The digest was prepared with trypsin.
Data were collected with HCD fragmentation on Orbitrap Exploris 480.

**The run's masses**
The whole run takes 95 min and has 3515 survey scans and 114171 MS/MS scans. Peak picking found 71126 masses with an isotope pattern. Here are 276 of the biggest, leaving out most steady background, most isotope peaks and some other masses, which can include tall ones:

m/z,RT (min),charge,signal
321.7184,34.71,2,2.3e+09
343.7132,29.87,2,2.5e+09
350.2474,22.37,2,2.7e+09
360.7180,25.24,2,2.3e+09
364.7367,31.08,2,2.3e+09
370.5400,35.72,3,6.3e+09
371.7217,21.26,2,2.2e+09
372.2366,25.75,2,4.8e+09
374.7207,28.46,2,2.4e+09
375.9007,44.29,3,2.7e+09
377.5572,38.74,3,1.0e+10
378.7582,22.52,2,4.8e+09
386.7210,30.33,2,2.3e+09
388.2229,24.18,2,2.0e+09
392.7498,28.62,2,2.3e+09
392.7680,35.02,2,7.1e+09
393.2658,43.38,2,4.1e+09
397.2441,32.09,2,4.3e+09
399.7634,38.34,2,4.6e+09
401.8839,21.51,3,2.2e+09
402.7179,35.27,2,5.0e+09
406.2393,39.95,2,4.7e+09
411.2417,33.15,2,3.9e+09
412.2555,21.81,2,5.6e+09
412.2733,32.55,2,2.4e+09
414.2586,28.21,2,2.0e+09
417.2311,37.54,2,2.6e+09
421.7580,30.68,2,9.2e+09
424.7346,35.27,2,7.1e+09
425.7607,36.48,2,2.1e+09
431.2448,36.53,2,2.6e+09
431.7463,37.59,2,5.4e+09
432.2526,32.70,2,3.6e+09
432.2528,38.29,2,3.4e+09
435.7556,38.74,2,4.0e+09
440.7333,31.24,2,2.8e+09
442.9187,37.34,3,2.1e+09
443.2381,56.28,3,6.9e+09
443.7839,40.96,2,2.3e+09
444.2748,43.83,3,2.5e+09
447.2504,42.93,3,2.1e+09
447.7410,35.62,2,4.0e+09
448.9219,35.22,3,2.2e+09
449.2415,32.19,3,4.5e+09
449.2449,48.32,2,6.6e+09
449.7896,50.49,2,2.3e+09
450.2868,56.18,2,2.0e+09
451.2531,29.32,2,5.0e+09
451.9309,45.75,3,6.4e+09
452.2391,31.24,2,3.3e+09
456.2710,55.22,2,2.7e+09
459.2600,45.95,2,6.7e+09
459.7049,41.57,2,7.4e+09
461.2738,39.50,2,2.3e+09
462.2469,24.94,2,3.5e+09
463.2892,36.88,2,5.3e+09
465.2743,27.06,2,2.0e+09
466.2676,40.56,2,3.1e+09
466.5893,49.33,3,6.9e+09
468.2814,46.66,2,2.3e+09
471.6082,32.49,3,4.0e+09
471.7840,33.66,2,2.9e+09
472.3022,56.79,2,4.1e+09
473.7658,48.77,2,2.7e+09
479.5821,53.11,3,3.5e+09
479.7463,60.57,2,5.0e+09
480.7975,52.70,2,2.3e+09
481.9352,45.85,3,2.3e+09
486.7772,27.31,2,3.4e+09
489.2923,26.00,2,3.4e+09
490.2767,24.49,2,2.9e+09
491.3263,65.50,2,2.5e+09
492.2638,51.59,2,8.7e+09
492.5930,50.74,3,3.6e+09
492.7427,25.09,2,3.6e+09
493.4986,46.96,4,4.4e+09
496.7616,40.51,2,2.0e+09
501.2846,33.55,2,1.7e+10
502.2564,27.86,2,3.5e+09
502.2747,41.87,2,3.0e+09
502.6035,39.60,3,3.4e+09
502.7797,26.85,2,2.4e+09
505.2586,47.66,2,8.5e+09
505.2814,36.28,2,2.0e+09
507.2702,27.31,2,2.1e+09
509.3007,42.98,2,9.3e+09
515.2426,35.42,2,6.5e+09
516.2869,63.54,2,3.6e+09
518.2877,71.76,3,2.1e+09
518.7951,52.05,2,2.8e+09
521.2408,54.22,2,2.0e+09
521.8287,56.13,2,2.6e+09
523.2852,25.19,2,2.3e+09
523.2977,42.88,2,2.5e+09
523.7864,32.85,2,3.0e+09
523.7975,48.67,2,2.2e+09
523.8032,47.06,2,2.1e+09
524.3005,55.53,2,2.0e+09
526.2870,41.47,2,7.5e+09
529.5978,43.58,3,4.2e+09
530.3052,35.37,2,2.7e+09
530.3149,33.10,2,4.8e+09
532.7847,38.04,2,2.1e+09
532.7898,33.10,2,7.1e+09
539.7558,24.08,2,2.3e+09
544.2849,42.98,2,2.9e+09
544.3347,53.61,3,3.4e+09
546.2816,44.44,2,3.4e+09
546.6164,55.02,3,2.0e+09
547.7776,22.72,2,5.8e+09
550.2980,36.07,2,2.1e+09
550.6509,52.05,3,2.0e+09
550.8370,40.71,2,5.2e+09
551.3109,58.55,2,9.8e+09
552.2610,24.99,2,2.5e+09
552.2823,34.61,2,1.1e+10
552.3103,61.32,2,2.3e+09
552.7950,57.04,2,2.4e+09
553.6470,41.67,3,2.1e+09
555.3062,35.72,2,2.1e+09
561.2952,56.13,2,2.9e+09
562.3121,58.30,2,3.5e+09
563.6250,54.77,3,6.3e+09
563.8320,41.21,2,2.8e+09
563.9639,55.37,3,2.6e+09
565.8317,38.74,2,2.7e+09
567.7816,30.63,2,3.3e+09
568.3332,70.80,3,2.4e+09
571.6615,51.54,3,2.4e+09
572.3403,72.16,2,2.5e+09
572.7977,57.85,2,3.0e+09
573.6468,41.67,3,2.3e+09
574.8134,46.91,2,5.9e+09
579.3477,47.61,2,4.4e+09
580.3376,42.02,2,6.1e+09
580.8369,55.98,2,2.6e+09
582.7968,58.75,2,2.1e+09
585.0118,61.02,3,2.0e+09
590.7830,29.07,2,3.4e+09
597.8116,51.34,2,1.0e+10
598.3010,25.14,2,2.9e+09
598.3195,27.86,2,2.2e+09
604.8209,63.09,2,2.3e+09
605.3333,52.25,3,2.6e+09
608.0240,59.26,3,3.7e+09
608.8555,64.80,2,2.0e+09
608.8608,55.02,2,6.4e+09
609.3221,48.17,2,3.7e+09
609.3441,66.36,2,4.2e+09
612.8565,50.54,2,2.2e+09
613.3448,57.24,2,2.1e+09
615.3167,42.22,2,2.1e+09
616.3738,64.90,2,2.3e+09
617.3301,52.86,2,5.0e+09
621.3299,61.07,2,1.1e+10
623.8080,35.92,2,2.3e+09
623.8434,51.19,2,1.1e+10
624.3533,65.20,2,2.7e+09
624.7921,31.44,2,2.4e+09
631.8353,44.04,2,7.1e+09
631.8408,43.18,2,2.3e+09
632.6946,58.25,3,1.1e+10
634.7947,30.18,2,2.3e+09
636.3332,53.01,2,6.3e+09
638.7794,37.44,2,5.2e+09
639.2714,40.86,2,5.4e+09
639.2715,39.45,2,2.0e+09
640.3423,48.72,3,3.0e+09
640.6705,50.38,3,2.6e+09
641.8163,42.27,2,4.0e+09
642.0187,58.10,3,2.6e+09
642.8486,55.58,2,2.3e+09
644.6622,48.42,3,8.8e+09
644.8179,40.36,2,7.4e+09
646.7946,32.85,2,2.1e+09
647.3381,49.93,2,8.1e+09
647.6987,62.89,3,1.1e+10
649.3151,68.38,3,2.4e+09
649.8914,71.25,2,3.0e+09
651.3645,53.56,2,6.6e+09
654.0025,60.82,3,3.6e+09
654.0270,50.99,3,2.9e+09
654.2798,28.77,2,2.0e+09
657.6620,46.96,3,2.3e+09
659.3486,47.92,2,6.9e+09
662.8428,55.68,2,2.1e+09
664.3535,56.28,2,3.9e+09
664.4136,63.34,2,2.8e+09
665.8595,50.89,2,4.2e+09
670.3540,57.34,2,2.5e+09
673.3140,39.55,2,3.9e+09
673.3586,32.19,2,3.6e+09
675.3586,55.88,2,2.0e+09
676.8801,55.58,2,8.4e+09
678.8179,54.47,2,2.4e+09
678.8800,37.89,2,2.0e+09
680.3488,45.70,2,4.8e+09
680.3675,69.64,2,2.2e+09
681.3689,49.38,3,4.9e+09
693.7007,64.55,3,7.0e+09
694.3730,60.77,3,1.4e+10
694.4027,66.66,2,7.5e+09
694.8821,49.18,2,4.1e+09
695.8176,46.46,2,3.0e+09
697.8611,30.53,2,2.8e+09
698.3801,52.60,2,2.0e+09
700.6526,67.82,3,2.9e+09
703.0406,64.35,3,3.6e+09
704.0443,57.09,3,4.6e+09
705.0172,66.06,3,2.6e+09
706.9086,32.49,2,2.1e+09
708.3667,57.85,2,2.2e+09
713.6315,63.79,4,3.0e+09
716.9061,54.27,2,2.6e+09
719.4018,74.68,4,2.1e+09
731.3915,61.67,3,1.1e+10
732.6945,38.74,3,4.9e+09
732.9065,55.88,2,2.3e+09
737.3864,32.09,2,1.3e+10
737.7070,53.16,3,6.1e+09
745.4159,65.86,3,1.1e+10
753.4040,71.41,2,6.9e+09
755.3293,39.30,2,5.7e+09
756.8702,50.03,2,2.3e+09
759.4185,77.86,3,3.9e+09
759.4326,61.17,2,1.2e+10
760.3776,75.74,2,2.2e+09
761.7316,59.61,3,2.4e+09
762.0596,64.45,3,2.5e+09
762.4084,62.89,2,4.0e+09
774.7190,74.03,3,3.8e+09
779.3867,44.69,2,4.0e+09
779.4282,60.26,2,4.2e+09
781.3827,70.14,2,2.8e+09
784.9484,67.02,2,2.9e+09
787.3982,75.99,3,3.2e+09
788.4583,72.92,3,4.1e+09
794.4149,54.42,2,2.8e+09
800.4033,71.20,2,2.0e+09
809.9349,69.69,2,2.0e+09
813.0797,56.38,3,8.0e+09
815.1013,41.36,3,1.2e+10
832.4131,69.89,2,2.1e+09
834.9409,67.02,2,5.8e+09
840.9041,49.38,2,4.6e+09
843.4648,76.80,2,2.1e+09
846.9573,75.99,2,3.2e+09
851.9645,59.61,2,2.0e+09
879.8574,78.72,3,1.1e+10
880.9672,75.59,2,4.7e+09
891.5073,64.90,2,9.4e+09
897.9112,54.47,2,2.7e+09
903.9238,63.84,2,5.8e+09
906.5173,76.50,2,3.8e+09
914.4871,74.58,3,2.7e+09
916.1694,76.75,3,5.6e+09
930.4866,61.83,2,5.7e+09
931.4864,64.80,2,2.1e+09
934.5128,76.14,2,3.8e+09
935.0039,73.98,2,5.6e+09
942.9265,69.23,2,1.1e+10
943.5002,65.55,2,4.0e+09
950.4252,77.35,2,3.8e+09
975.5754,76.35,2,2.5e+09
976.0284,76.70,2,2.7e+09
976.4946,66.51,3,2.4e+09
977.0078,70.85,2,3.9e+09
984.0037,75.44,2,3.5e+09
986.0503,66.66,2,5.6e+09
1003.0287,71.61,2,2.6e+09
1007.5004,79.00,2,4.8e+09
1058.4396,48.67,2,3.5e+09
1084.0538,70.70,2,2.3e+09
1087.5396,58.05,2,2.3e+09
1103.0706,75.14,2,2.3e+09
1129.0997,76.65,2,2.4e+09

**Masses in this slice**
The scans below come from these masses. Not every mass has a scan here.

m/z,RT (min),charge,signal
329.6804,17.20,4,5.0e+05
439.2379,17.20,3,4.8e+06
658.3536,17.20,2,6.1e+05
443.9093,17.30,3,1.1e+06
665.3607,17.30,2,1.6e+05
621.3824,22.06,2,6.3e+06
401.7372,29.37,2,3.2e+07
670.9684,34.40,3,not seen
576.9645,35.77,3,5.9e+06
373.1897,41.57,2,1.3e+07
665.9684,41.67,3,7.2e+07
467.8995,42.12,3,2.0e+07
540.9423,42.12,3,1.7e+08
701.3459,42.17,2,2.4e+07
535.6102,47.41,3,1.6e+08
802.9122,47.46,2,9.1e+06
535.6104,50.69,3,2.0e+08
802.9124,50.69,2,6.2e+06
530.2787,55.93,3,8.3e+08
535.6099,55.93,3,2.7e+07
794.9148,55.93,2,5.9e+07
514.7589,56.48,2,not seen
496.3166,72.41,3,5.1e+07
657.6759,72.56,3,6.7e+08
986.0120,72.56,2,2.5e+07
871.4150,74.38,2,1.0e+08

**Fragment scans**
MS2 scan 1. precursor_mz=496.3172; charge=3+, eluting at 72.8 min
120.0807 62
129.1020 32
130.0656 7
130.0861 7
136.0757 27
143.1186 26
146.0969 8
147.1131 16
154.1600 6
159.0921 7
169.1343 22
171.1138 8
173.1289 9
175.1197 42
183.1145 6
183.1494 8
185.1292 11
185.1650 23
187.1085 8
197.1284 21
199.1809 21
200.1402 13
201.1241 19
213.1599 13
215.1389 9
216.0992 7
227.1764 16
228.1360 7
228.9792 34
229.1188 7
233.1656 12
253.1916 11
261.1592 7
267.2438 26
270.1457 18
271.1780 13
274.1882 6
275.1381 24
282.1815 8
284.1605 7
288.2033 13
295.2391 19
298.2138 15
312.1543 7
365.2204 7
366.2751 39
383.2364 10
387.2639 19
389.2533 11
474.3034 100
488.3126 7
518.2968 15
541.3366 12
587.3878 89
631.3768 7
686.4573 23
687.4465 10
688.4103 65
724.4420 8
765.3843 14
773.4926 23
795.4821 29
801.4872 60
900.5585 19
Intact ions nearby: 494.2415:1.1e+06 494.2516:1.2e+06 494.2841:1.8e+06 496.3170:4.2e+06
ID: no confident match

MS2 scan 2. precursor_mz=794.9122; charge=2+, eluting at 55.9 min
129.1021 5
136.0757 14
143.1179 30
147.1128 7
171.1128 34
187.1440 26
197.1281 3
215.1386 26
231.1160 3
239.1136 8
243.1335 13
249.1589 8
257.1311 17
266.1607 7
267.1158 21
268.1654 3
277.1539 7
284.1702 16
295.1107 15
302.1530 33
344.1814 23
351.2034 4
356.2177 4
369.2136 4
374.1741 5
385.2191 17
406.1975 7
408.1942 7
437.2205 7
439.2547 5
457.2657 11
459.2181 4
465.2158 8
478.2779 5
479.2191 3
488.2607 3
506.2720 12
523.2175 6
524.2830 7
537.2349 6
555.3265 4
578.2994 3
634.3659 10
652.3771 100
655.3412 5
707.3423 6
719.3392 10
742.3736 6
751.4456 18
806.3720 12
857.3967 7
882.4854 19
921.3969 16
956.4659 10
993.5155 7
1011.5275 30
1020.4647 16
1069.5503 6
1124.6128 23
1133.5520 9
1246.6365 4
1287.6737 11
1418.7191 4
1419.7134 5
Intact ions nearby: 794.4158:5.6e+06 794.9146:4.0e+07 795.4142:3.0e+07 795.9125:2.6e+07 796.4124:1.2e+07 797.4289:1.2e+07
ID: AVMYLEMVPGITHK [almost certain]
Marked peaks: [(652.3771, "y(6)"), (171.1128, "b(2)"), (302.1530, "b(3)"), (143.1179, "a(2)"), (1011.5275, "y(9)"), (187.1440, "internal-IT-28"), (215.1386, "internal-IT"), (1124.6128, "y(10)"), (267.1158, "internal-MY-28"), (882.4854, "y(8)"), (751.4456, "y(7)"), (385.2191, "y(3)"), (284.1702, "y(2)"), (295.1107, "internal-MY"), (136.0757, "imm. Y"), (243.1335, "internal-LE"), (506.2720, "y(9)^2"), (1287.6737, "y(11)"), (634.3659, "y(6)-18"), (465.2158, "b(4)"), (239.1136, "internal-TH"), (249.1589, "internal-YL-28"), (408.1942, "internal-MYL"), (266.1607, "y(2)-18"), (437.2205, "a(4)"), (406.1975, "internal-YLE"), (993.5155, "y(9)-18"), (277.1539, "internal-YL"), (147.1128, "y(1)"), (707.3423, "b(6)"), (537.2349, "internal-MYLE"), (129.1021, "y(1)-18"), (1419.7134, "y(12)+i"), (374.1741, "internal-LEM"), (369.2136, "internal-PGIT"), (555.3265, "y(5)"), (1418.7191, "y(12)"), (197.1281, "internal-VP"), (231.1160, "internal-VM"), (268.1654, "internal-PGI"), (578.2994, "b(5)")]

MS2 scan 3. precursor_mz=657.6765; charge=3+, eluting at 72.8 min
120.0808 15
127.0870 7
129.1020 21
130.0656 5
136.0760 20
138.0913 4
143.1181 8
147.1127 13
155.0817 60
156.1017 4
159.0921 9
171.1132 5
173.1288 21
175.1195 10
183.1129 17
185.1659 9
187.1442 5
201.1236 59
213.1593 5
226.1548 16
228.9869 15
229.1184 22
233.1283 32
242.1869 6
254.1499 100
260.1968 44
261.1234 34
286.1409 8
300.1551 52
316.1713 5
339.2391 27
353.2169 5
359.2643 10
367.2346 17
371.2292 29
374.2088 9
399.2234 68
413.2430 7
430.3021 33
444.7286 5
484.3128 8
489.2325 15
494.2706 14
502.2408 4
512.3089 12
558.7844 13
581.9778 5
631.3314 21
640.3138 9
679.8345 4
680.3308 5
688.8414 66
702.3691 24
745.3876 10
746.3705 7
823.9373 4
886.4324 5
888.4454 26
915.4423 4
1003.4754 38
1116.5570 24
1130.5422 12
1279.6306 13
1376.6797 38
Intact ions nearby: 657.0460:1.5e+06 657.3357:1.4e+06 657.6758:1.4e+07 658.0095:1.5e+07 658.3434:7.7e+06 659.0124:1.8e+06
ID: EVPGVIPYIDWAHTFAR [almost certain]
Marked peaks: [(254.1499, "internal-VPG"), (688.8414, "y(11)^2"), (201.1236, "a(2)"), (1376.6797, "y(11)"), (1003.4754, "y(8)"), (888.4454, "y(7)"), (1116.5570, "y(9)"), (702.3691, "y(6)"), (229.1184, "b(2)"), (631.3314, "y(5)"), (136.0760, "imm. Y"), (367.2346, "internal-PGVI"), (120.0808, "imm. F"), (489.2325, "internal-PYID"), (494.2706, "y(4)"), (1279.6306, "y(10)"), (558.7844, "y(9)^2"), (745.3876, "y(12)^2"), (175.1195, "y(1)"), (640.3138, "y(10)^2"), (374.2088, "internal-IPY"), (159.0921, "imm. W"), (316.1713, "y(5)^2"), (353.2169, "internal-VPGV"), (680.3308, "y(11)-17^2"), (444.7286, "y(7)^2"), (502.2408, "y(8)^2"), (679.8345, "y(11)-18^2")]

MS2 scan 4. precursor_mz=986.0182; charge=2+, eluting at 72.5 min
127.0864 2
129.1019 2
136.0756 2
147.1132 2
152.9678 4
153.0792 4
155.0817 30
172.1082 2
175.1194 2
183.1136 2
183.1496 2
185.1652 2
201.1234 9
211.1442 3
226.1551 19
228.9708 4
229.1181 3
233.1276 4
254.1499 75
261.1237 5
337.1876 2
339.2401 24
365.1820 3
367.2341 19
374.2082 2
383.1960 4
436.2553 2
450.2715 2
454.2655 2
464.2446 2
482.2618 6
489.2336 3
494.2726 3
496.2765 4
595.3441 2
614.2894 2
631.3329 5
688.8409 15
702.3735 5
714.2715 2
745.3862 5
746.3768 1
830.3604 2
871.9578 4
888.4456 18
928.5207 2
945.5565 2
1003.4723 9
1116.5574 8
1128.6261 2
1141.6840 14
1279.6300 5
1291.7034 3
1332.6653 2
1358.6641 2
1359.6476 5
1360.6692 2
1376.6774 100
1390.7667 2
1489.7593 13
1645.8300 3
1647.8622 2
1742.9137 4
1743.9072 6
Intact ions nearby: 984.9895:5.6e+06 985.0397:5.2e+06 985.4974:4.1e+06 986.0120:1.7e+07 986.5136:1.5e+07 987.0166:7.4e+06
Same neutral mass as scan 3, in a different charge state and at about the same time. The peaks in common include scan 3's y(6), y(7), y(8), y(9), y(10), y(11), y(11)^2 and y(12)^2.
ID: EVPGVIPYIDWAHTFAR [highly likely]
Marked peaks: [(1376.6774, "y(11)"), (254.1499, "internal-VPG"), (155.0817, "internal-PG"), (367.2341, "internal-PGVI"), (888.4456, "y(7)"), (688.8409, "y(11)^2"), (1489.7593, "y(12)"), (1003.4723, "y(8)"), (201.1234, "a(2)"), (1116.5574, "y(9)"), (482.2618, "b(5)"), (1743.9072, "y(15)+i"), (1279.6300, "y(10)"), (261.1237, "internal-PY"), (702.3735, "y(6)"), (1359.6476, "y(11)-17"), (631.3329, "y(5)"), (745.3862, "y(12)^2"), (383.1960, "b(4)"), (871.9578, "y(15)^2"), (1742.9137, "y(15)"), (233.1276, "internal-PY-28"), (489.2336, "internal-PYID"), (229.1181, "b(2)"), (365.1820, "b(4)-18"), (1645.8300, "y(14)"), (494.2726, "y(4)"), (211.1442, "internal-IP"), (595.3441, "b(6)"), (175.1194, "y(1)"), (464.2446, "b(5)-18"), (183.1496, "internal-IP-28"), (1358.6641, "y(11)-18"), (454.2655, "a(5)"), (136.0756, "imm. Y"), (127.0864, "internal-PG-28"), (374.2082, "internal-IPY")]

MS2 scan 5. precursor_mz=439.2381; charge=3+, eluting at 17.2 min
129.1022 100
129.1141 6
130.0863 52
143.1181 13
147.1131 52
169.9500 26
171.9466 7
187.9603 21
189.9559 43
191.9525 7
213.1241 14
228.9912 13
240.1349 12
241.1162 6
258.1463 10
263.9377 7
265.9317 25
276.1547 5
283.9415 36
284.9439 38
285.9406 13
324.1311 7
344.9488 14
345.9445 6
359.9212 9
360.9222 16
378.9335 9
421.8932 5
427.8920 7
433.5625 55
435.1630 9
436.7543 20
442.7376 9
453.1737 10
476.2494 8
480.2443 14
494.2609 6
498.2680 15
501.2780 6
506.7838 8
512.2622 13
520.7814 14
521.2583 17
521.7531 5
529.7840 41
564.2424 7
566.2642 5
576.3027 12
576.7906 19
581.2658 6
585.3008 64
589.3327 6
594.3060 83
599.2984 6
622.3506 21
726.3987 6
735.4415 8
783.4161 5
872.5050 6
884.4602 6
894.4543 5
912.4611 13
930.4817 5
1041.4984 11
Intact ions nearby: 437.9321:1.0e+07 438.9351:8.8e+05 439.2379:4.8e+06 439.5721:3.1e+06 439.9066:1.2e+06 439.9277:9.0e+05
ID: KEAEHIKGFEK [almost certain]
Marked peaks: [(129.1022, "y(1)-18"), (594.3060, "y(10)^2"), (585.3008, "b(10)^2"), (433.5625, "precursor-17^3"), (147.1131, "y(1)"), (130.0863, "y(1)-17"), (529.7840, "y(9)^2"), (576.7906, "b(10)-17^2"), (480.2443, "y(4)"), (520.7814, "b(9)^2"), (512.2622, "b(9)-17^2"), (240.1349, "b(2)-18"), (576.3027, "b(10)-18^2"), (258.1463, "b(2)"), (494.2609, "y(8)^2"), (241.1162, "b(2)-17"), (276.1547, "y(2)")]

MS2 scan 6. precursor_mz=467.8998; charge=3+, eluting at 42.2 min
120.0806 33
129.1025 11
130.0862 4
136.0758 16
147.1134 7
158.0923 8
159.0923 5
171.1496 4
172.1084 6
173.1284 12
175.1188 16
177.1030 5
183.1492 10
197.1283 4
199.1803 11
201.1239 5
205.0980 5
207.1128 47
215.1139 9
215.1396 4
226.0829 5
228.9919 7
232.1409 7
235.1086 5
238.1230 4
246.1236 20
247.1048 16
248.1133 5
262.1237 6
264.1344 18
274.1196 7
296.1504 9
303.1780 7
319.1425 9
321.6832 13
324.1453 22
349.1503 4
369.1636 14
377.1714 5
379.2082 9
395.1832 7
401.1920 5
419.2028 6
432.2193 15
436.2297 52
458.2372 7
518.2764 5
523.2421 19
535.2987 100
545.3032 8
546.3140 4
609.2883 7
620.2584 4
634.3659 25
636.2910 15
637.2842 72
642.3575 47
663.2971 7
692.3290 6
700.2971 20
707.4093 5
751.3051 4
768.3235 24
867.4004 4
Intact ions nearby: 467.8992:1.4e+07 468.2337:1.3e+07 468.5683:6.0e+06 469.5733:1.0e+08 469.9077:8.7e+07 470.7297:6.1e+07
ID: HWAQNMVVGFGR [almost certain]
Marked peaks: [(535.2987, "y(5)"), (637.2842, "b(5)"), (436.2297, "y(4)"), (120.0806, "imm. F"), (634.3659, "y(6)"), (768.3235, "b(6)"), (324.1453, "b(2)"), (523.2421, "b(4)"), (175.1188, "y(1)"), (319.1425, "b(5)^2"), (379.2082, "y(3)"), (215.1139, "y(2)-17"), (296.1504, "a(2)"), (158.0923, "y(1)-17"), (395.1832, "b(3)"), (232.1409, "y(2)"), (609.2883, "a(5)"), (419.2028, "y(4)-17"), (262.1237, "b(4)^2"), (177.1030, "internal-GF-28"), (205.0980, "internal-GF"), (377.1714, "b(3)-18"), (518.2764, "y(5)-17"), (159.0923, "imm. W"), (620.2584, "b(5)-17"), (867.4004, "b(7)")]

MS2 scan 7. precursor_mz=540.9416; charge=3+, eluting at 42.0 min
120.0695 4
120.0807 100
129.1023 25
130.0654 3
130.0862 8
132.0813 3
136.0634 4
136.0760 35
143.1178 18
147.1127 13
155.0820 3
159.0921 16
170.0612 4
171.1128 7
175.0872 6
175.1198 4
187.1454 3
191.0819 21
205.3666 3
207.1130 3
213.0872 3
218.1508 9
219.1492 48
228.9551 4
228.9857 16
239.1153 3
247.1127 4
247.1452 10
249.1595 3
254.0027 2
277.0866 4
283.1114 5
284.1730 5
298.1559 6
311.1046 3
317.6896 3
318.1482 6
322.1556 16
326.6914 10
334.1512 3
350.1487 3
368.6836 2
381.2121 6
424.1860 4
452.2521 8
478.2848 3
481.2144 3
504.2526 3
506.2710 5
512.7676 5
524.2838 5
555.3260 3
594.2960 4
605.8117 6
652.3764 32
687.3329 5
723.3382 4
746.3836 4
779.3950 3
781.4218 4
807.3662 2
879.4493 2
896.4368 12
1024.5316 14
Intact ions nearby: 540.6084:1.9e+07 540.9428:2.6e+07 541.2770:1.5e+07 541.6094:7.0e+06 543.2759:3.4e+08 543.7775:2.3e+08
Relative to scan 2, the neutral mass is about 31.99 Da heavier. Recurring here: that scan's b(2), y(1), y(2), y(5) and y(6).
ID: AVM(+15.99)YLEM(+15.99)VPGITHK [almost certain]
Marked peaks: [(136.0760, "imm. Y"), (652.3764, "y(6)"), (129.1023, "y(1)-18"), (143.1178, "a(2)"), (147.1127, "y(1)"), (326.6914, "y(6)^2"), (130.0862, "y(1)-17"), (171.1128, "b(2)"), (318.1482, "b(3)"), (284.1730, "y(2)"), (506.2710, "internal-PGITH"), (594.2960, "b(5)"), (723.3382, "b(6)"), (317.6896, "y(6)-18^2"), (555.3260, "y(5)"), (481.2144, "b(4)")]

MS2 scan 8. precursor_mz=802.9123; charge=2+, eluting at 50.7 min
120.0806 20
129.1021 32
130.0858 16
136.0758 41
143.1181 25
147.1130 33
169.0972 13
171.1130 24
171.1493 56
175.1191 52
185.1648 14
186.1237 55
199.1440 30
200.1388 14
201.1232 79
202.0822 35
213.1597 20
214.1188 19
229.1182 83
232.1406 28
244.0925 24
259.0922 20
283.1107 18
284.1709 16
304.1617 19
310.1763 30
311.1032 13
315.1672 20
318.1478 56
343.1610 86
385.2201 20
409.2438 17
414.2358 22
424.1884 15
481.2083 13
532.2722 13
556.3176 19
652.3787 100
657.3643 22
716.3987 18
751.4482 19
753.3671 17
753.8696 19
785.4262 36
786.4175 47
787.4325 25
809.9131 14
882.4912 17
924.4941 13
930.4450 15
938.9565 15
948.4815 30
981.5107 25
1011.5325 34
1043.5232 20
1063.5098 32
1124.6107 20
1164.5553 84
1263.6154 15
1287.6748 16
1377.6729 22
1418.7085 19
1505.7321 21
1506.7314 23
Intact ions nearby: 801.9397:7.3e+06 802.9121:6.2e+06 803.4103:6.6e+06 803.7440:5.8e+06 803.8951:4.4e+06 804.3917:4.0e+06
Relative to scan 7, the neutral mass is about 15.99 Da lighter. The peaks in common include that scan's b(2), b(3), b(4), y(1), y(2) and y(6).
ID: AVM(+15.99)YLEMVPGITHK [almost certain]
Marked peaks: [(652.3787, "y(6)"), (318.1478, "b(3)"), (136.0758, "imm. Y"), (1011.5325, "y(9)"), (147.1130, "y(1)"), (129.1021, "y(1)-18"), (143.1181, "a(2)"), (171.1130, "b(2)"), (1043.5232, "b(10)-64"), (385.2201, "y(3)"), (1124.6107, "y(10)"), (751.4482, "y(7)"), (882.4912, "y(8)"), (284.1709, "y(2)"), (1287.6748, "y(11)"), (130.0858, "y(1)-17"), (424.1884, "internal-M(+15.99)YL"), (481.2083, "b(4)")]

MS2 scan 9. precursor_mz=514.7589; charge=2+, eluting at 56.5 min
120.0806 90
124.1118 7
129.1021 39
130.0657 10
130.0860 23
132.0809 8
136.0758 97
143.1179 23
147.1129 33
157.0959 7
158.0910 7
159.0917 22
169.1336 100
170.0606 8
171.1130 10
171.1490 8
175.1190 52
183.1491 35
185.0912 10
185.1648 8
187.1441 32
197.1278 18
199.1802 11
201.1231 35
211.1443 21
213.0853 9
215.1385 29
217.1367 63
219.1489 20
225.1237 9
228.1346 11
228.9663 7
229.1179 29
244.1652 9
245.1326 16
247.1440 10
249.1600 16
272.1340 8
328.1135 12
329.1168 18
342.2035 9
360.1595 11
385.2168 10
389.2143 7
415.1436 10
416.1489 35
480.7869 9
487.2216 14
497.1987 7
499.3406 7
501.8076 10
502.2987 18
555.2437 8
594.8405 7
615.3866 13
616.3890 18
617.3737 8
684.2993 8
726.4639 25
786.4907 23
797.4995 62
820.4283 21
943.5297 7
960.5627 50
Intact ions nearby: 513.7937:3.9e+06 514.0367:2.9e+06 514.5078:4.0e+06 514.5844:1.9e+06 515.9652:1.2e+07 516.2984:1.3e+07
ID: unknown

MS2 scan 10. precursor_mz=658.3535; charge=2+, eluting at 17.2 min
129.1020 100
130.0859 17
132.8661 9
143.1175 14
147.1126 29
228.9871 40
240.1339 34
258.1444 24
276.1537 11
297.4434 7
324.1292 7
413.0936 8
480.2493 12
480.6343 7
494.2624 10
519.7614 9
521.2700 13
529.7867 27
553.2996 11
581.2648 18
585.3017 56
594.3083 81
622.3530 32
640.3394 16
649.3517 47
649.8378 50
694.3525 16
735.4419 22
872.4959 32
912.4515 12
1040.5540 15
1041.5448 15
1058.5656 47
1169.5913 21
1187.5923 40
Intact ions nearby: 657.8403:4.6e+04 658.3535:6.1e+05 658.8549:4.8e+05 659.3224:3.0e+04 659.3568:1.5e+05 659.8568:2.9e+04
Same neutral mass as scan 5, in a different charge state and at about the same time. Recurring here: that scan's b(2), b(10)^2, y(1), y(2), y(4), y(8)^2, y(9)^2 and y(10)^2.
ID: KEAEHIKGFEK [almost certain]
Marked peaks: [(129.1020, "y(1)-18"), (594.3083, "y(10)^2"), (585.3017, "b(10)^2"), (649.8378, "precursor-17^2"), (649.3517, "precursor-18^2"), (1058.5656, "y(9)"), (1187.5923, "y(10)"), (240.1339, "b(2)-18"), (147.1126, "y(1)"), (529.7867, "y(9)^2"), (258.1444, "b(2)"), (1169.5913, "b(10)"), (130.0859, "y(1)-17"), (1040.5540, "b(9)"), (1041.5448, "y(9)-17"), (521.2700, "y(9)-17^2"), (480.2493, "y(4)"), (276.1537, "y(2)"), (494.2624, "y(8)^2")]

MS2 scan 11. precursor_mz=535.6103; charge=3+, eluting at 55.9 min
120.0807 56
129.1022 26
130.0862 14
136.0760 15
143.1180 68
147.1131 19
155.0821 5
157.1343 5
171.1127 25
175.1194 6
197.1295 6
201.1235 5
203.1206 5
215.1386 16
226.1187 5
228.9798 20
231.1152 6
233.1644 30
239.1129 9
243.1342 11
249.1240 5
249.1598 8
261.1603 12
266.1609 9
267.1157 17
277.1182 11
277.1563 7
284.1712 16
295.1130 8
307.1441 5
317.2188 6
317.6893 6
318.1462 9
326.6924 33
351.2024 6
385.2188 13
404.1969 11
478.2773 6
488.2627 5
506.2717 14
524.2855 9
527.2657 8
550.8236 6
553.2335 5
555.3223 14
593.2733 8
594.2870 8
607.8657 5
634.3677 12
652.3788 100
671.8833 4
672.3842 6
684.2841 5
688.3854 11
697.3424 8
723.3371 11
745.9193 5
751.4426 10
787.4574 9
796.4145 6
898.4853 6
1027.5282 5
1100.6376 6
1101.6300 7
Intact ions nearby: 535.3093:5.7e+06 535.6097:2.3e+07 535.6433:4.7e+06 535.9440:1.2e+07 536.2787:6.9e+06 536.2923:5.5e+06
The same neutral mass as scan 8, at another charge, but 5 min later. The peaks in common include scan 8's b(2), b(3), y(1), y(2), y(3), y(6) and y(7).
ID: AVM(+15.99)YLEMVPGITHK [more likely than not]; alternatively AVMYLEM(+15.99)VPGITHK [less likely]
The peaks do not settle the modification site.
Marked peaks, assuming the first: [(652.3788, "y(6)"), (143.1180, "a(2)"), (326.6924, "y(6)^2"), (129.1022, "y(1)-18"), (171.1127, "b(2)"), (147.1131, "y(1)"), (284.1712, "y(2)"), (215.1386, "internal-IT"), (136.0760, "imm. Y"), (555.3223, "y(5)"), (130.0862, "y(1)-17"), (506.2717, "y(9)^2"), (385.2188, "y(3)"), (634.3677, "y(6)-18"), (243.1342, "internal-LE"), (723.3371, "b(6)"), (751.4426, "y(7)"), (318.1462, "b(3)"), (239.1129, "internal-TH"), (266.1609, "y(2)-18"), (249.1598, "internal-YL-28"), (594.2870, "b(5)"), (277.1563, "internal-YL"), (317.6893, "y(6)-18^2"), (231.1152, "internal-MV"), (197.1295, "internal-VP"), (553.2335, "internal-M(+15.99)YLE"), (155.0821, "internal-PG"), (203.1206, "internal-MV-28")]

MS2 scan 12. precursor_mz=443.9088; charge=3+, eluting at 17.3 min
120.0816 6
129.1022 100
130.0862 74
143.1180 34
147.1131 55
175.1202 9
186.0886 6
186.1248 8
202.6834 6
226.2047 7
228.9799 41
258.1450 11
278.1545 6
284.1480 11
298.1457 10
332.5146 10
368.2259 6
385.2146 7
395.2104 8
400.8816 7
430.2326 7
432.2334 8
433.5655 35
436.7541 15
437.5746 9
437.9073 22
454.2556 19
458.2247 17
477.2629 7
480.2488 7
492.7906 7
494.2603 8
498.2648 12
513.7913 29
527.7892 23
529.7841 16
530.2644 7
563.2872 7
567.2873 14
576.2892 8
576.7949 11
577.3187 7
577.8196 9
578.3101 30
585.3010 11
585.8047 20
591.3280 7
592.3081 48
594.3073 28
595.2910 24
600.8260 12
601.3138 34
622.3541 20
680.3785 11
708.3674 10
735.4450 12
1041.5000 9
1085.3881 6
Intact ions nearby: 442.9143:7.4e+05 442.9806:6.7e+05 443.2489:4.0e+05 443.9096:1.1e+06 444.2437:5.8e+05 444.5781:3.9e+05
Against scan 5, this peptide measures about 14.01 Da heavier. The peaks in common include scan 5's b(2), y(1) and y(4). Shifted by that mass, divided by the ion's charge: that scan's b(9)^2 to 527.7892, b(10)^2 to 592.3081, y(10)^2 to 601.3138.
ID: KEAEHIK(+14.02)GFEK [highly likely]
Marked peaks: [(129.1022, "y(1)-18"), (130.0862, "y(1)-17"), (147.1131, "y(1)"), (592.3081, "b(10)^2"), (601.3138, "y(10)^2"), (595.2910, "b(5)"), (527.7892, "b(9)^2"), (437.9073, "precursor-18^3"), (622.3541, "y(5)"), (454.2556, "b(8)^2"), (458.2247, "b(4)"), (436.7541, "y(7)^2"), (567.2873, "a(5)"), (735.4450, "y(6)"), (680.3785, "a(6)"), (258.1450, "b(2)"), (298.1457, "b(5)^2"), (708.3674, "b(6)"), (430.2326, "a(4)"), (480.2488, "y(4)"), (368.2259, "y(6)^2"), (120.0816, "imm. F")]

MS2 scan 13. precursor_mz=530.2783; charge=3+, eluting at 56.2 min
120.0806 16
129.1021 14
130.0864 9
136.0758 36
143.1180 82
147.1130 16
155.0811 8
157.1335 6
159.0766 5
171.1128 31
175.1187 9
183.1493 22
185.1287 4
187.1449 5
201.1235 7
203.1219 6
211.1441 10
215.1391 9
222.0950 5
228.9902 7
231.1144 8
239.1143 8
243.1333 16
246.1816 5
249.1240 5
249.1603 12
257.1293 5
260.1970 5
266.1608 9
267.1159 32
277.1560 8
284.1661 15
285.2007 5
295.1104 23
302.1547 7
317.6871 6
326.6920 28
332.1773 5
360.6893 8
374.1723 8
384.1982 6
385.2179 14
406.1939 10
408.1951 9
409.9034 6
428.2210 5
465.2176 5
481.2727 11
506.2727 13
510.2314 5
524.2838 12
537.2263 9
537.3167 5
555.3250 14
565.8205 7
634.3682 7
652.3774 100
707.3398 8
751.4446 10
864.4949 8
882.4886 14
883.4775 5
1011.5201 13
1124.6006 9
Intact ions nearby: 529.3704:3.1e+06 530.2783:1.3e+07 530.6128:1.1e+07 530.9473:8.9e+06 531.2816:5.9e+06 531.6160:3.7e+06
Same neutral mass as scan 2, in a different charge state and at about the same time. Recurring here: scan 2's y(3), y(5), y(6), y(7), y(8), y(9), y(9)^2 and y(10).
ID: AVMYLEMVPGITHK [almost certain]
Marked peaks: [(652.3774, "y(6)"), (143.1180, "a(2)"), (136.0758, "imm. Y"), (267.1159, "internal-MY-28"), (171.1128, "b(2)"), (326.6920, "y(6)^2"), (295.1104, "internal-MY"), (243.1333, "internal-LE"), (147.1130, "y(1)"), (284.1661, "y(2)"), (129.1021, "y(1)-18"), (882.4886, "y(8)"), (385.2179, "y(3)"), (555.3250, "y(5)"), (1011.5201, "y(9)"), (506.2727, "y(9)^2"), (524.2838, "precursor-18^3"), (249.1603, "internal-YL-28"), (481.2727, "y(4)-17"), (751.4446, "y(7)"), (406.1939, "internal-YLE"), (215.1391, "internal-IT"), (130.0864, "y(1)-17"), (266.1608, "y(2)-18"), (1124.6006, "y(10)"), (408.1951, "internal-MYL"), (155.0811, "internal-PG"), (231.1144, "internal-VM"), (277.1560, "internal-YL"), (239.1143, "internal-TH"), (374.1723, "internal-LEM"), (707.3398, "b(6)"), (634.3682, "y(6)-18"), (302.1547, "b(3)"), (317.6871, "y(6)-18^2"), (203.1219, "internal-VM-28"), (187.1449, "internal-IT-28"), (465.2176, "b(4)"), (537.3167, "y(5)-18")]

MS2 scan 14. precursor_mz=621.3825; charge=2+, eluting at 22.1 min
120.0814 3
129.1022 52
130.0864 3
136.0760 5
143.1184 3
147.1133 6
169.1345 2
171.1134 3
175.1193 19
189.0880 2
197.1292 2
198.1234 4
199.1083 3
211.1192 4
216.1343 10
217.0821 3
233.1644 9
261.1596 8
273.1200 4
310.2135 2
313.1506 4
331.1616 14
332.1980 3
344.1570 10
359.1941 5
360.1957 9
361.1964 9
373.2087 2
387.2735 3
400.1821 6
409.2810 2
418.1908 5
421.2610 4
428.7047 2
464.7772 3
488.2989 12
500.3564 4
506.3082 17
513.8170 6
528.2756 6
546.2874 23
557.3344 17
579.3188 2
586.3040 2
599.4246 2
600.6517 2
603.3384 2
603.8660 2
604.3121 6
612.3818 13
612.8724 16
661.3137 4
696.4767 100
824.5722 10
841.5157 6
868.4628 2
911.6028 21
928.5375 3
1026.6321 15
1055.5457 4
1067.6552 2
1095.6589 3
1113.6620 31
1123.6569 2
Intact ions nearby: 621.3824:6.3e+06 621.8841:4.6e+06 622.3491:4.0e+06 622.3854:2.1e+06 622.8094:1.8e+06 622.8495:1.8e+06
ID: none found

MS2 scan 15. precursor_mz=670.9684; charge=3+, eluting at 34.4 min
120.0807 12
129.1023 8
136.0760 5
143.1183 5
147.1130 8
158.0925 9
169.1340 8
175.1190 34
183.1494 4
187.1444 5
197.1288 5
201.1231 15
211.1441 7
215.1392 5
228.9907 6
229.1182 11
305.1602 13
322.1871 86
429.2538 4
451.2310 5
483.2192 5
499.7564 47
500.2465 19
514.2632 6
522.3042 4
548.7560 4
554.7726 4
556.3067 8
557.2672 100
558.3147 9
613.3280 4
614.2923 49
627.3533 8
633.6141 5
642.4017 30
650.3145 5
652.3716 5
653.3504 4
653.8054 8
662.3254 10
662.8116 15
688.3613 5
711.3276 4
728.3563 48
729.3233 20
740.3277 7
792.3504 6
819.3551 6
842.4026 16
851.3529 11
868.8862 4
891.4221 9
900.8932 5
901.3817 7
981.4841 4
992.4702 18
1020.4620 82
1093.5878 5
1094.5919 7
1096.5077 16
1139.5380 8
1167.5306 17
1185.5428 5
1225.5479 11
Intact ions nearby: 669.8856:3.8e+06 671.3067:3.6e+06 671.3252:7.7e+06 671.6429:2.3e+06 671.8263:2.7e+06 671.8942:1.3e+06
ID: ITITVM(+15.99)GSYEC(+57.02)PNC(+57.02)GHR [about even]
Marked peaks: [(175.1190, "y(1)"), (158.0925, "y(1)-17"), (740.3277, "y(6)"), (136.0760, "imm. Y"), (215.1392, "b(2)"), (197.1288, "b(2)-18"), (187.1444, "a(2)")]

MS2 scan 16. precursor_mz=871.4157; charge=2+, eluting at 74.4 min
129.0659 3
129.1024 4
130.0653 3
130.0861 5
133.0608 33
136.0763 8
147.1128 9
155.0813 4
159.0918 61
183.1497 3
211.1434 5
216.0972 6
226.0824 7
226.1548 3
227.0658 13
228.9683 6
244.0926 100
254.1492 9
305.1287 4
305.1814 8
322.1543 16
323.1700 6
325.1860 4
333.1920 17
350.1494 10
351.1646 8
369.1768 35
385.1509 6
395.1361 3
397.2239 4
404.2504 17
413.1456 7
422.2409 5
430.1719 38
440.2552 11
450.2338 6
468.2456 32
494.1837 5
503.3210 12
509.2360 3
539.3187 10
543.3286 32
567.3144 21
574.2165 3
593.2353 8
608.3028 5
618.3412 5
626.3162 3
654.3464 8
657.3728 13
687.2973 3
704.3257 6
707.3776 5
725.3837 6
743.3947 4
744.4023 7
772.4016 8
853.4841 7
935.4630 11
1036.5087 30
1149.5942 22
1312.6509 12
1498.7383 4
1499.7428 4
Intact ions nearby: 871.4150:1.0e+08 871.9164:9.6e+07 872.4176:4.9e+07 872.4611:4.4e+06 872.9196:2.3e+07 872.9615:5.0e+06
ID: DQWYITYDNPLWK [almost certain]
Marked peaks: [(244.0926, "b(2)"), (159.0918, "imm. W"), (430.1719, "b(3)"), (543.3286, "y(4)"), (1036.5087, "y(8)"), (1149.5942, "y(9)"), (333.1920, "y(2)"), (322.1543, "internal-WY-28"), (227.0658, "b(2)-17"), (657.3728, "y(5)"), (1312.6509, "y(10)"), (935.4630, "y(7)"), (350.1494, "internal-WY"), (147.1128, "y(1)"), (593.2353, "b(4)"), (136.0763, "imm. Y"), (772.4016, "y(6)"), (413.1456, "b(3)-17"), (226.0824, "b(2)-18"), (216.0972, "a(2)"), (211.1434, "internal-PL"), (130.0861, "y(1)-17"), (397.2239, "internal-PLW"), (1499.7428, "y(11)+i"), (129.1024, "y(1)-18"), (1498.7383, "y(11)"), (325.1860, "internal-NPL"), (183.1497, "internal-PL-28")]

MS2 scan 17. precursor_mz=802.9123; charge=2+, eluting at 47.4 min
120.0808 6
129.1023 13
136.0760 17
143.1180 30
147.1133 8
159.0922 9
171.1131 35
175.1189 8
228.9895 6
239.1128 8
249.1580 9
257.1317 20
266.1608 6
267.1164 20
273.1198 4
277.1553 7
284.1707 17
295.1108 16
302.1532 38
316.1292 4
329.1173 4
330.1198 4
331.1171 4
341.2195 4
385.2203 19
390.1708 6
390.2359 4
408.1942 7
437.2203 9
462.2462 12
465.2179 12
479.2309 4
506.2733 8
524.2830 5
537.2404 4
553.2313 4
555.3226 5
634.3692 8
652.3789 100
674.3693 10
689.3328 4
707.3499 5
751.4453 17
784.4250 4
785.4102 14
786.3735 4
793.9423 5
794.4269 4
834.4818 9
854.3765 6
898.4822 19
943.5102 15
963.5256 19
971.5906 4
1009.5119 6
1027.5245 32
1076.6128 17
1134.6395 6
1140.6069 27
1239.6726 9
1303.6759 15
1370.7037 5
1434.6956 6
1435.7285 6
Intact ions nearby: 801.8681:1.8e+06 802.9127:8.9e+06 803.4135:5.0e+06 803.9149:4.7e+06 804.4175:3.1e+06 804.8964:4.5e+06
Same precursor as scan 8, but 3 min earlier. A modification may sit on another residue here, which would move the fragments between the two sites. Shared peaks include that scan's b(2), y(1), y(2), y(3), y(6) and y(7).
ID: AVMYLEM(+15.99)VPGITHK [almost certain]
Marked peaks: [(652.3789, "y(6)"), (302.1532, "b(3)"), (171.1131, "b(2)"), (1027.5245, "y(9)"), (143.1180, "a(2)"), (1140.6069, "y(10)"), (267.1164, "internal-MY-28"), (385.2203, "y(3)"), (898.4822, "y(8)"), (963.5256, "y(9)-64"), (136.0760, "imm. Y"), (751.4453, "y(7)"), (284.1707, "y(2)"), (1076.6128, "y(10)-64"), (295.1108, "internal-MY"), (1303.6759, "y(11)"), (129.1023, "y(1)-18"), (465.2179, "b(4)"), (437.2203, "a(4)"), (834.4818, "y(8)-64"), (1239.6726, "y(11)-64"), (249.1580, "internal-YL-28"), (634.3692, "y(6)-18"), (506.2733, "internal-PGITH"), (147.1133, "y(1)"), (239.1128, "internal-TH"), (408.1942, "internal-MYL"), (277.1553, "internal-YL"), (1434.6956, "y(12)"), (390.1708, "internal-LEM(+15.99)"), (1009.5119, "y(9)-18"), (854.3765, "b(7)"), (266.1608, "y(2)-18"), (555.3226, "y(5)"), (707.3499, "b(6)"), (553.2313, "internal-YLEM(+15.99)"), (689.3328, "b(6)-18"), (537.2404, "internal-MYLE")]

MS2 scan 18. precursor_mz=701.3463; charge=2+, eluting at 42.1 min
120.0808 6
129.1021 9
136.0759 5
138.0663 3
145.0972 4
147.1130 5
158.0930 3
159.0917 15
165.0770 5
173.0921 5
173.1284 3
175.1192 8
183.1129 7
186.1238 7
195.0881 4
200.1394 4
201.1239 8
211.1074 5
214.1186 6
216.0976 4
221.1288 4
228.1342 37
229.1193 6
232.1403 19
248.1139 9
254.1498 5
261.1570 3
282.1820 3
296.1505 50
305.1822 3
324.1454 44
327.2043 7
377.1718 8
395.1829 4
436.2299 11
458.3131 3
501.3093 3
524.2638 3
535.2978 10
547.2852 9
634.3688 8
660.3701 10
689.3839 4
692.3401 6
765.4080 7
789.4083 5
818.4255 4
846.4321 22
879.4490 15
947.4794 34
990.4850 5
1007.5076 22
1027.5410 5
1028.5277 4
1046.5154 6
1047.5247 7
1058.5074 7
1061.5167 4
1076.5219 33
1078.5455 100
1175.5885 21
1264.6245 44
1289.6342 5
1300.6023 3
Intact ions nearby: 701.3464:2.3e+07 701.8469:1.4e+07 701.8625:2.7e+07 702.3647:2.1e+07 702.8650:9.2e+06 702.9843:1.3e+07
Same neutral mass as scan 6, in a different charge state and at about the same time. The peaks in common include scan 6's b(2), b(3), y(1), y(2), y(4), y(5) and y(6).
ID: HWAQNMVVGFGR [almost certain]
Marked peaks: [(1078.5455, "y(10)"), (296.1505, "a(2)"), (1264.6245, "y(11)"), (324.1454, "b(2)"), (1007.5076, "y(9)"), (232.1403, "y(2)"), (159.0917, "imm. W"), (879.4490, "y(8)"), (436.2299, "y(4)"), (535.2978, "y(5)"), (175.1192, "y(1)"), (634.3688, "y(6)"), (377.1718, "b(3)-18"), (765.4080, "y(7)"), (120.0808, "imm. F"), (692.3401, "precursor-18^2"), (990.4850, "y(9)-17"), (395.1829, "b(3)"), (1061.5167, "y(10)-17"), (158.0930, "y(1)-17")]

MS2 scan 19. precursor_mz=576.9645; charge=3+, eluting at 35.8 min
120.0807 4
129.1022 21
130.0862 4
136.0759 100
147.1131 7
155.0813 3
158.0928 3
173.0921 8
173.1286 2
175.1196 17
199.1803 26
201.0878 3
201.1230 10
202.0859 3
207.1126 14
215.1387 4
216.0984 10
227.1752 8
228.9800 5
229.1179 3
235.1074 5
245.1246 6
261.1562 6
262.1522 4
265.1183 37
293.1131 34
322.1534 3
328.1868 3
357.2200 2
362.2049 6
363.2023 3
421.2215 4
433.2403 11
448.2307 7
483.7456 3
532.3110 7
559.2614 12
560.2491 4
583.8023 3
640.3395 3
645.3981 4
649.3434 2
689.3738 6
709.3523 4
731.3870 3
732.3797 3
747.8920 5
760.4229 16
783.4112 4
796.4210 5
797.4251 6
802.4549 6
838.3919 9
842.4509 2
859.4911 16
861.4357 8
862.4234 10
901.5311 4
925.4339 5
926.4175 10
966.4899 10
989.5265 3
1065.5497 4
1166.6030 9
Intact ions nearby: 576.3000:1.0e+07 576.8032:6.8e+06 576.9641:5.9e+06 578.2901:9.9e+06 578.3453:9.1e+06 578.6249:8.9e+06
ID: none found

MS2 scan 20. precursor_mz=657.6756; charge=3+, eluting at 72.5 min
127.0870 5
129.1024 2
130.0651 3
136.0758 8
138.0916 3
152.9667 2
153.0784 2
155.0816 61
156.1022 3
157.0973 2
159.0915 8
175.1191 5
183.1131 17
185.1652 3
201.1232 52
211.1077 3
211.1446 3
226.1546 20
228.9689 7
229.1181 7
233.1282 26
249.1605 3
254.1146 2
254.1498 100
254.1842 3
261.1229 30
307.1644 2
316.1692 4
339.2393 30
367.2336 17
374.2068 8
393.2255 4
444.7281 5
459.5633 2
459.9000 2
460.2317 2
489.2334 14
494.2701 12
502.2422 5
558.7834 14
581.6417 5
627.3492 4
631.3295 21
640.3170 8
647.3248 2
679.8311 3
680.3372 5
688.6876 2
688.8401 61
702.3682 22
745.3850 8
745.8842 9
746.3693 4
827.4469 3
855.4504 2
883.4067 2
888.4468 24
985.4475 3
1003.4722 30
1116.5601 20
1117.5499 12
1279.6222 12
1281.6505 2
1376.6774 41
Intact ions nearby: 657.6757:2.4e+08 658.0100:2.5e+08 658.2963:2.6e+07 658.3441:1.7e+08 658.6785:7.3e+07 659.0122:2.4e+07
Same precursor as scan 3 and at about the same time. Recurring here: scan 3's y(8)^2, y(9), y(9)^2, y(10), y(10)^2, y(11), y(11)^2 and y(12)^2.
ID: EVPGVIPYIDWAHTFAR [almost certain]
Marked peaks: [(254.1498, "internal-VPG"), (155.0816, "internal-PG"), (688.8401, "y(11)^2"), (201.1232, "a(2)"), (1376.6774, "y(11)"), (261.1229, "internal-PY"), (1003.4722, "y(8)"), (233.1282, "internal-PY-28"), (888.4468, "y(7)"), (702.3682, "y(6)"), (631.3295, "y(5)"), (1116.5601, "y(9)"), (367.2336, "internal-PGVI"), (489.2334, "internal-PYID"), (558.7834, "y(9)^2"), (1279.6222, "y(10)"), (494.2701, "y(4)"), (745.8842, "y(12)^2+i"), (745.3850, "y(12)^2"), (640.3170, "y(10)^2"), (374.2068, "internal-IPY"), (159.0915, "imm. W"), (136.0758, "imm. Y"), (229.1181, "b(2)"), (444.7281, "y(7)^2"), (127.0870, "internal-PG-28"), (175.1191, "y(1)"), (502.2422, "y(8)^2"), (680.3372, "y(11)-18^2+i"), (581.6417, "y(15)^3"), (393.2255, "y(3)"), (316.1692, "y(5)^2"), (627.3492, "internal-PGVIPY"), (679.8311, "y(11)-18^2"), (211.1077, "b(2)-18"), (211.1446, "internal-IP"), (307.1644, "y(5)-18^2"), (129.1024, "internal-GV-28"), (157.0973, "internal-GV")]

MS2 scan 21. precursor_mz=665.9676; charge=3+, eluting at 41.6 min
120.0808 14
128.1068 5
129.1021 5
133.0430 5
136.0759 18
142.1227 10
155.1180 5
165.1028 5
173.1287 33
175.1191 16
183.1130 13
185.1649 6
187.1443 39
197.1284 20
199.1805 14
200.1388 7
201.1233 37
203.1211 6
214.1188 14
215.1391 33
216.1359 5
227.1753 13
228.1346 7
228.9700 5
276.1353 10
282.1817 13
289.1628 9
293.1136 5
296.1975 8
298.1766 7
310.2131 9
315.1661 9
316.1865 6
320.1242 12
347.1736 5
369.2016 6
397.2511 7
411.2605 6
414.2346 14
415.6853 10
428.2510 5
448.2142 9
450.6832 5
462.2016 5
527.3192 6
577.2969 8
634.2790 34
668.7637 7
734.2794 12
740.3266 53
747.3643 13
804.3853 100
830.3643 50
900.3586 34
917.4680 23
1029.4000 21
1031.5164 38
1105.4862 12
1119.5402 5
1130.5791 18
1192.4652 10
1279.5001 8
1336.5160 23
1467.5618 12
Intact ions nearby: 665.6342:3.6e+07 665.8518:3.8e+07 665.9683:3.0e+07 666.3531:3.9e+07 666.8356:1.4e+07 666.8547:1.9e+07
ID: ITITVMGSYEC(+57.02)PNC(+57.02)GHR as its M+1 isotope [almost certain]
Marked peaks: [(740.3266, "y(6)"), (187.1443, "a(2)"), (900.3586, "y(7)"), (215.1391, "b(2)"), (1336.5160, "y(11)"), (1029.4000, "y(8)"), (197.1284, "b(2)-18"), (136.0759, "imm. Y"), (175.1191, "y(1)"), (1467.5618, "y(12)"), (734.2794, "y(12)^2"), (1192.4652, "y(9)"), (310.2131, "b(3)-18"), (1279.5001, "y(10)"), (668.7637, "y(11)^2"), (298.1766, "internal-TIT-18"), (411.2605, "b(4)-18"), (369.2016, "y(3)"), (316.1865, "internal-TIT"), (450.6832, "y(7)^2"), (133.0430, "imm. C(cam)")]

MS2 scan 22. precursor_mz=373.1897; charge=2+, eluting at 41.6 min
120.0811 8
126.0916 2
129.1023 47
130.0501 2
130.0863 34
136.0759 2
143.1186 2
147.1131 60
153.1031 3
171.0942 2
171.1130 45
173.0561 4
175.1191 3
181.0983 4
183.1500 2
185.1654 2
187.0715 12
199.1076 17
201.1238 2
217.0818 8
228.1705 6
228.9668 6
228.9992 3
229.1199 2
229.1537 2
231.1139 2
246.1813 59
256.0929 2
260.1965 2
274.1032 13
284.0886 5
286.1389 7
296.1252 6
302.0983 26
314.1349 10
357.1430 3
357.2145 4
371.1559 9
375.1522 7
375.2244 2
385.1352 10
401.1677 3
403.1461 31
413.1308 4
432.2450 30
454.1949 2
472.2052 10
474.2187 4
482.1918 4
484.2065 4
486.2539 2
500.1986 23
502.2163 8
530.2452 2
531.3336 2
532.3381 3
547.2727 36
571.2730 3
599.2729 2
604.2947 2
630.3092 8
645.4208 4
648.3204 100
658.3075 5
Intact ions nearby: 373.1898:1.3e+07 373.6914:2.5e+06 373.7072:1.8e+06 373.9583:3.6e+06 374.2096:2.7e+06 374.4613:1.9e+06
ID: PTDGEVK [almost certain]
Marked peaks: [(648.3204, "y(6)"), (147.1131, "y(1)"), (246.1813, "y(2)"), (129.1023, "y(1)-18"), (171.1130, "a(2)"), (547.2727, "y(5)"), (130.0863, "y(1)-17"), (403.1461, "internal-TDGE"), (432.2450, "y(4)"), (302.0983, "internal-DGE"), (500.1986, "b(5)"), (199.1076, "b(2)"), (274.1032, "internal-TDG"), (187.0715, "internal-GE"), (314.1349, "b(3)"), (472.2052, "a(5)"), (371.1559, "b(4)"), (217.0818, "internal-TD"), (630.3092, "y(6)-18"), (286.1389, "a(3)"), (228.1705, "y(2)-18"), (296.1252, "b(3)-18"), (284.0886, "internal-DGE-18"), (482.1918, "b(5)-18"), (173.0561, "internal-DG"), (181.0983, "b(2)-18"), (357.2145, "y(3)-18"), (401.1677, "internal-DGEV"), (571.2730, "a(6)"), (229.1199, "internal-EV"), (375.2244, "y(3)"), (201.1238, "internal-EV-28"), (256.0929, "internal-TDG-18"), (229.1537, "y(2)-17"), (530.2452, "y(5)-17"), (599.2729, "b(6)")]

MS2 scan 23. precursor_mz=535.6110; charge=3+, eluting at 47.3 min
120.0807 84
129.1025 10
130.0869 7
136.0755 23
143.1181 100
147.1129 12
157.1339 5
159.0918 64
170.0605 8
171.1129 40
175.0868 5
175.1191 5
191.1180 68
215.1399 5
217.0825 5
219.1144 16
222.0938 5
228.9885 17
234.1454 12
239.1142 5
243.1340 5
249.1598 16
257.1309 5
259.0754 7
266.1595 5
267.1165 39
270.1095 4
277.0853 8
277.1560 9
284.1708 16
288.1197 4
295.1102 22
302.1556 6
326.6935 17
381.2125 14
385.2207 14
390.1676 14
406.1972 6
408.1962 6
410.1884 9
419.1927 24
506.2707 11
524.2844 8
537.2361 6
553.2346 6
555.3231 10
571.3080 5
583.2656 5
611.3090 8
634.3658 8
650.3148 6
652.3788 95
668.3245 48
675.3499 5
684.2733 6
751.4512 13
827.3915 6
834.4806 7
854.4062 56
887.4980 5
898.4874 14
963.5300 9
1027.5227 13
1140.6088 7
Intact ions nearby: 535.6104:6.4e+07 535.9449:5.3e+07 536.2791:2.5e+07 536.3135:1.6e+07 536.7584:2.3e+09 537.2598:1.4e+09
The same neutral mass as scan 8, in a different charge state, but 3 min earlier. A modification may sit on another residue here, which would move the fragments between the two sites. The peaks in common include scan 8's b(2), y(1), y(2), y(3), y(6) and y(7).
ID: AVMYLEM(+15.99)VPGITHK [almost certain]
Marked peaks: [(143.1181, "a(2)"), (652.3788, "y(6)"), (171.1129, "b(2)"), (136.0755, "imm. Y"), (326.6935, "y(6)^2"), (284.1708, "y(2)"), (390.1676, "internal-LEM(+15.99)"), (385.2207, "y(3)"), (898.4874, "y(8)"), (1027.5227, "y(9)"), (751.4512, "y(7)"), (147.1129, "y(1)"), (506.2707, "internal-PGITH"), (129.1025, "y(1)-18"), (555.3231, "y(5)"), (963.5300, "y(9)-64"), (634.3658, "y(6)-18"), (130.0869, "y(1)-17"), (1140.6088, "y(10)"), (834.4806, "y(8)-64"), (302.1556, "b(3)"), (408.1962, "internal-MYL"), (406.1972, "internal-YLE"), (553.2346, "internal-YLEM(+15.99)"), (537.2361, "internal-MYLE"), (266.1595, "y(2)-18")]

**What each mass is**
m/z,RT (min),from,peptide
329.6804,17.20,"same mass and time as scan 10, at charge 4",KEAEHIKGFEK
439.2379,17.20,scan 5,KEAEHIKGFEK
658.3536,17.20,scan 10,KEAEHIKGFEK
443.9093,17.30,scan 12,KEAEHIK(+14.02)GFEK
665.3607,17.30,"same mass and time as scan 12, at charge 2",KEAEHIK(+14.02)GFEK
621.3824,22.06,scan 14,unknown
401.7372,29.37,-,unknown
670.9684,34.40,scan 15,ITITVM(+15.99)GSYEC(+57.02)PNC(+57.02)GHR (uncertain)
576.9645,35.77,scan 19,unknown
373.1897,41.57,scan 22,PTDGEVK
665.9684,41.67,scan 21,ITITVMGSYEC(+57.02)PNC(+57.02)GHR as its M+1 isotope
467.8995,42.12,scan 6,HWAQNMVVGFGR
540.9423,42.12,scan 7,AVM(+15.99)YLEM(+15.99)VPGITHK
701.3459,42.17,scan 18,HWAQNMVVGFGR
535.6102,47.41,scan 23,AVMYLEM(+15.99)VPGITHK
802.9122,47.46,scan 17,AVMYLEM(+15.99)VPGITHK
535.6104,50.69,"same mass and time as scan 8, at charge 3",AVM(+15.99)YLEMVPGITHK
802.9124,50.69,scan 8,AVM(+15.99)YLEMVPGITHK
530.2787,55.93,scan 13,AVMYLEMVPGITHK
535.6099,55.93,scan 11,AVM(+15.99)YLEMVPGITHK (site uncertain)
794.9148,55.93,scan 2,AVMYLEMVPGITHK
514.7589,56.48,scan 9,unknown
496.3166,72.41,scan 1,unknown
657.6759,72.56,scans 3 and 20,EVPGVIPYIDWAHTFAR
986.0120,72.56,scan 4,EVPGVIPYIDWAHTFAR
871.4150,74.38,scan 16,DQWYITYDNPLWK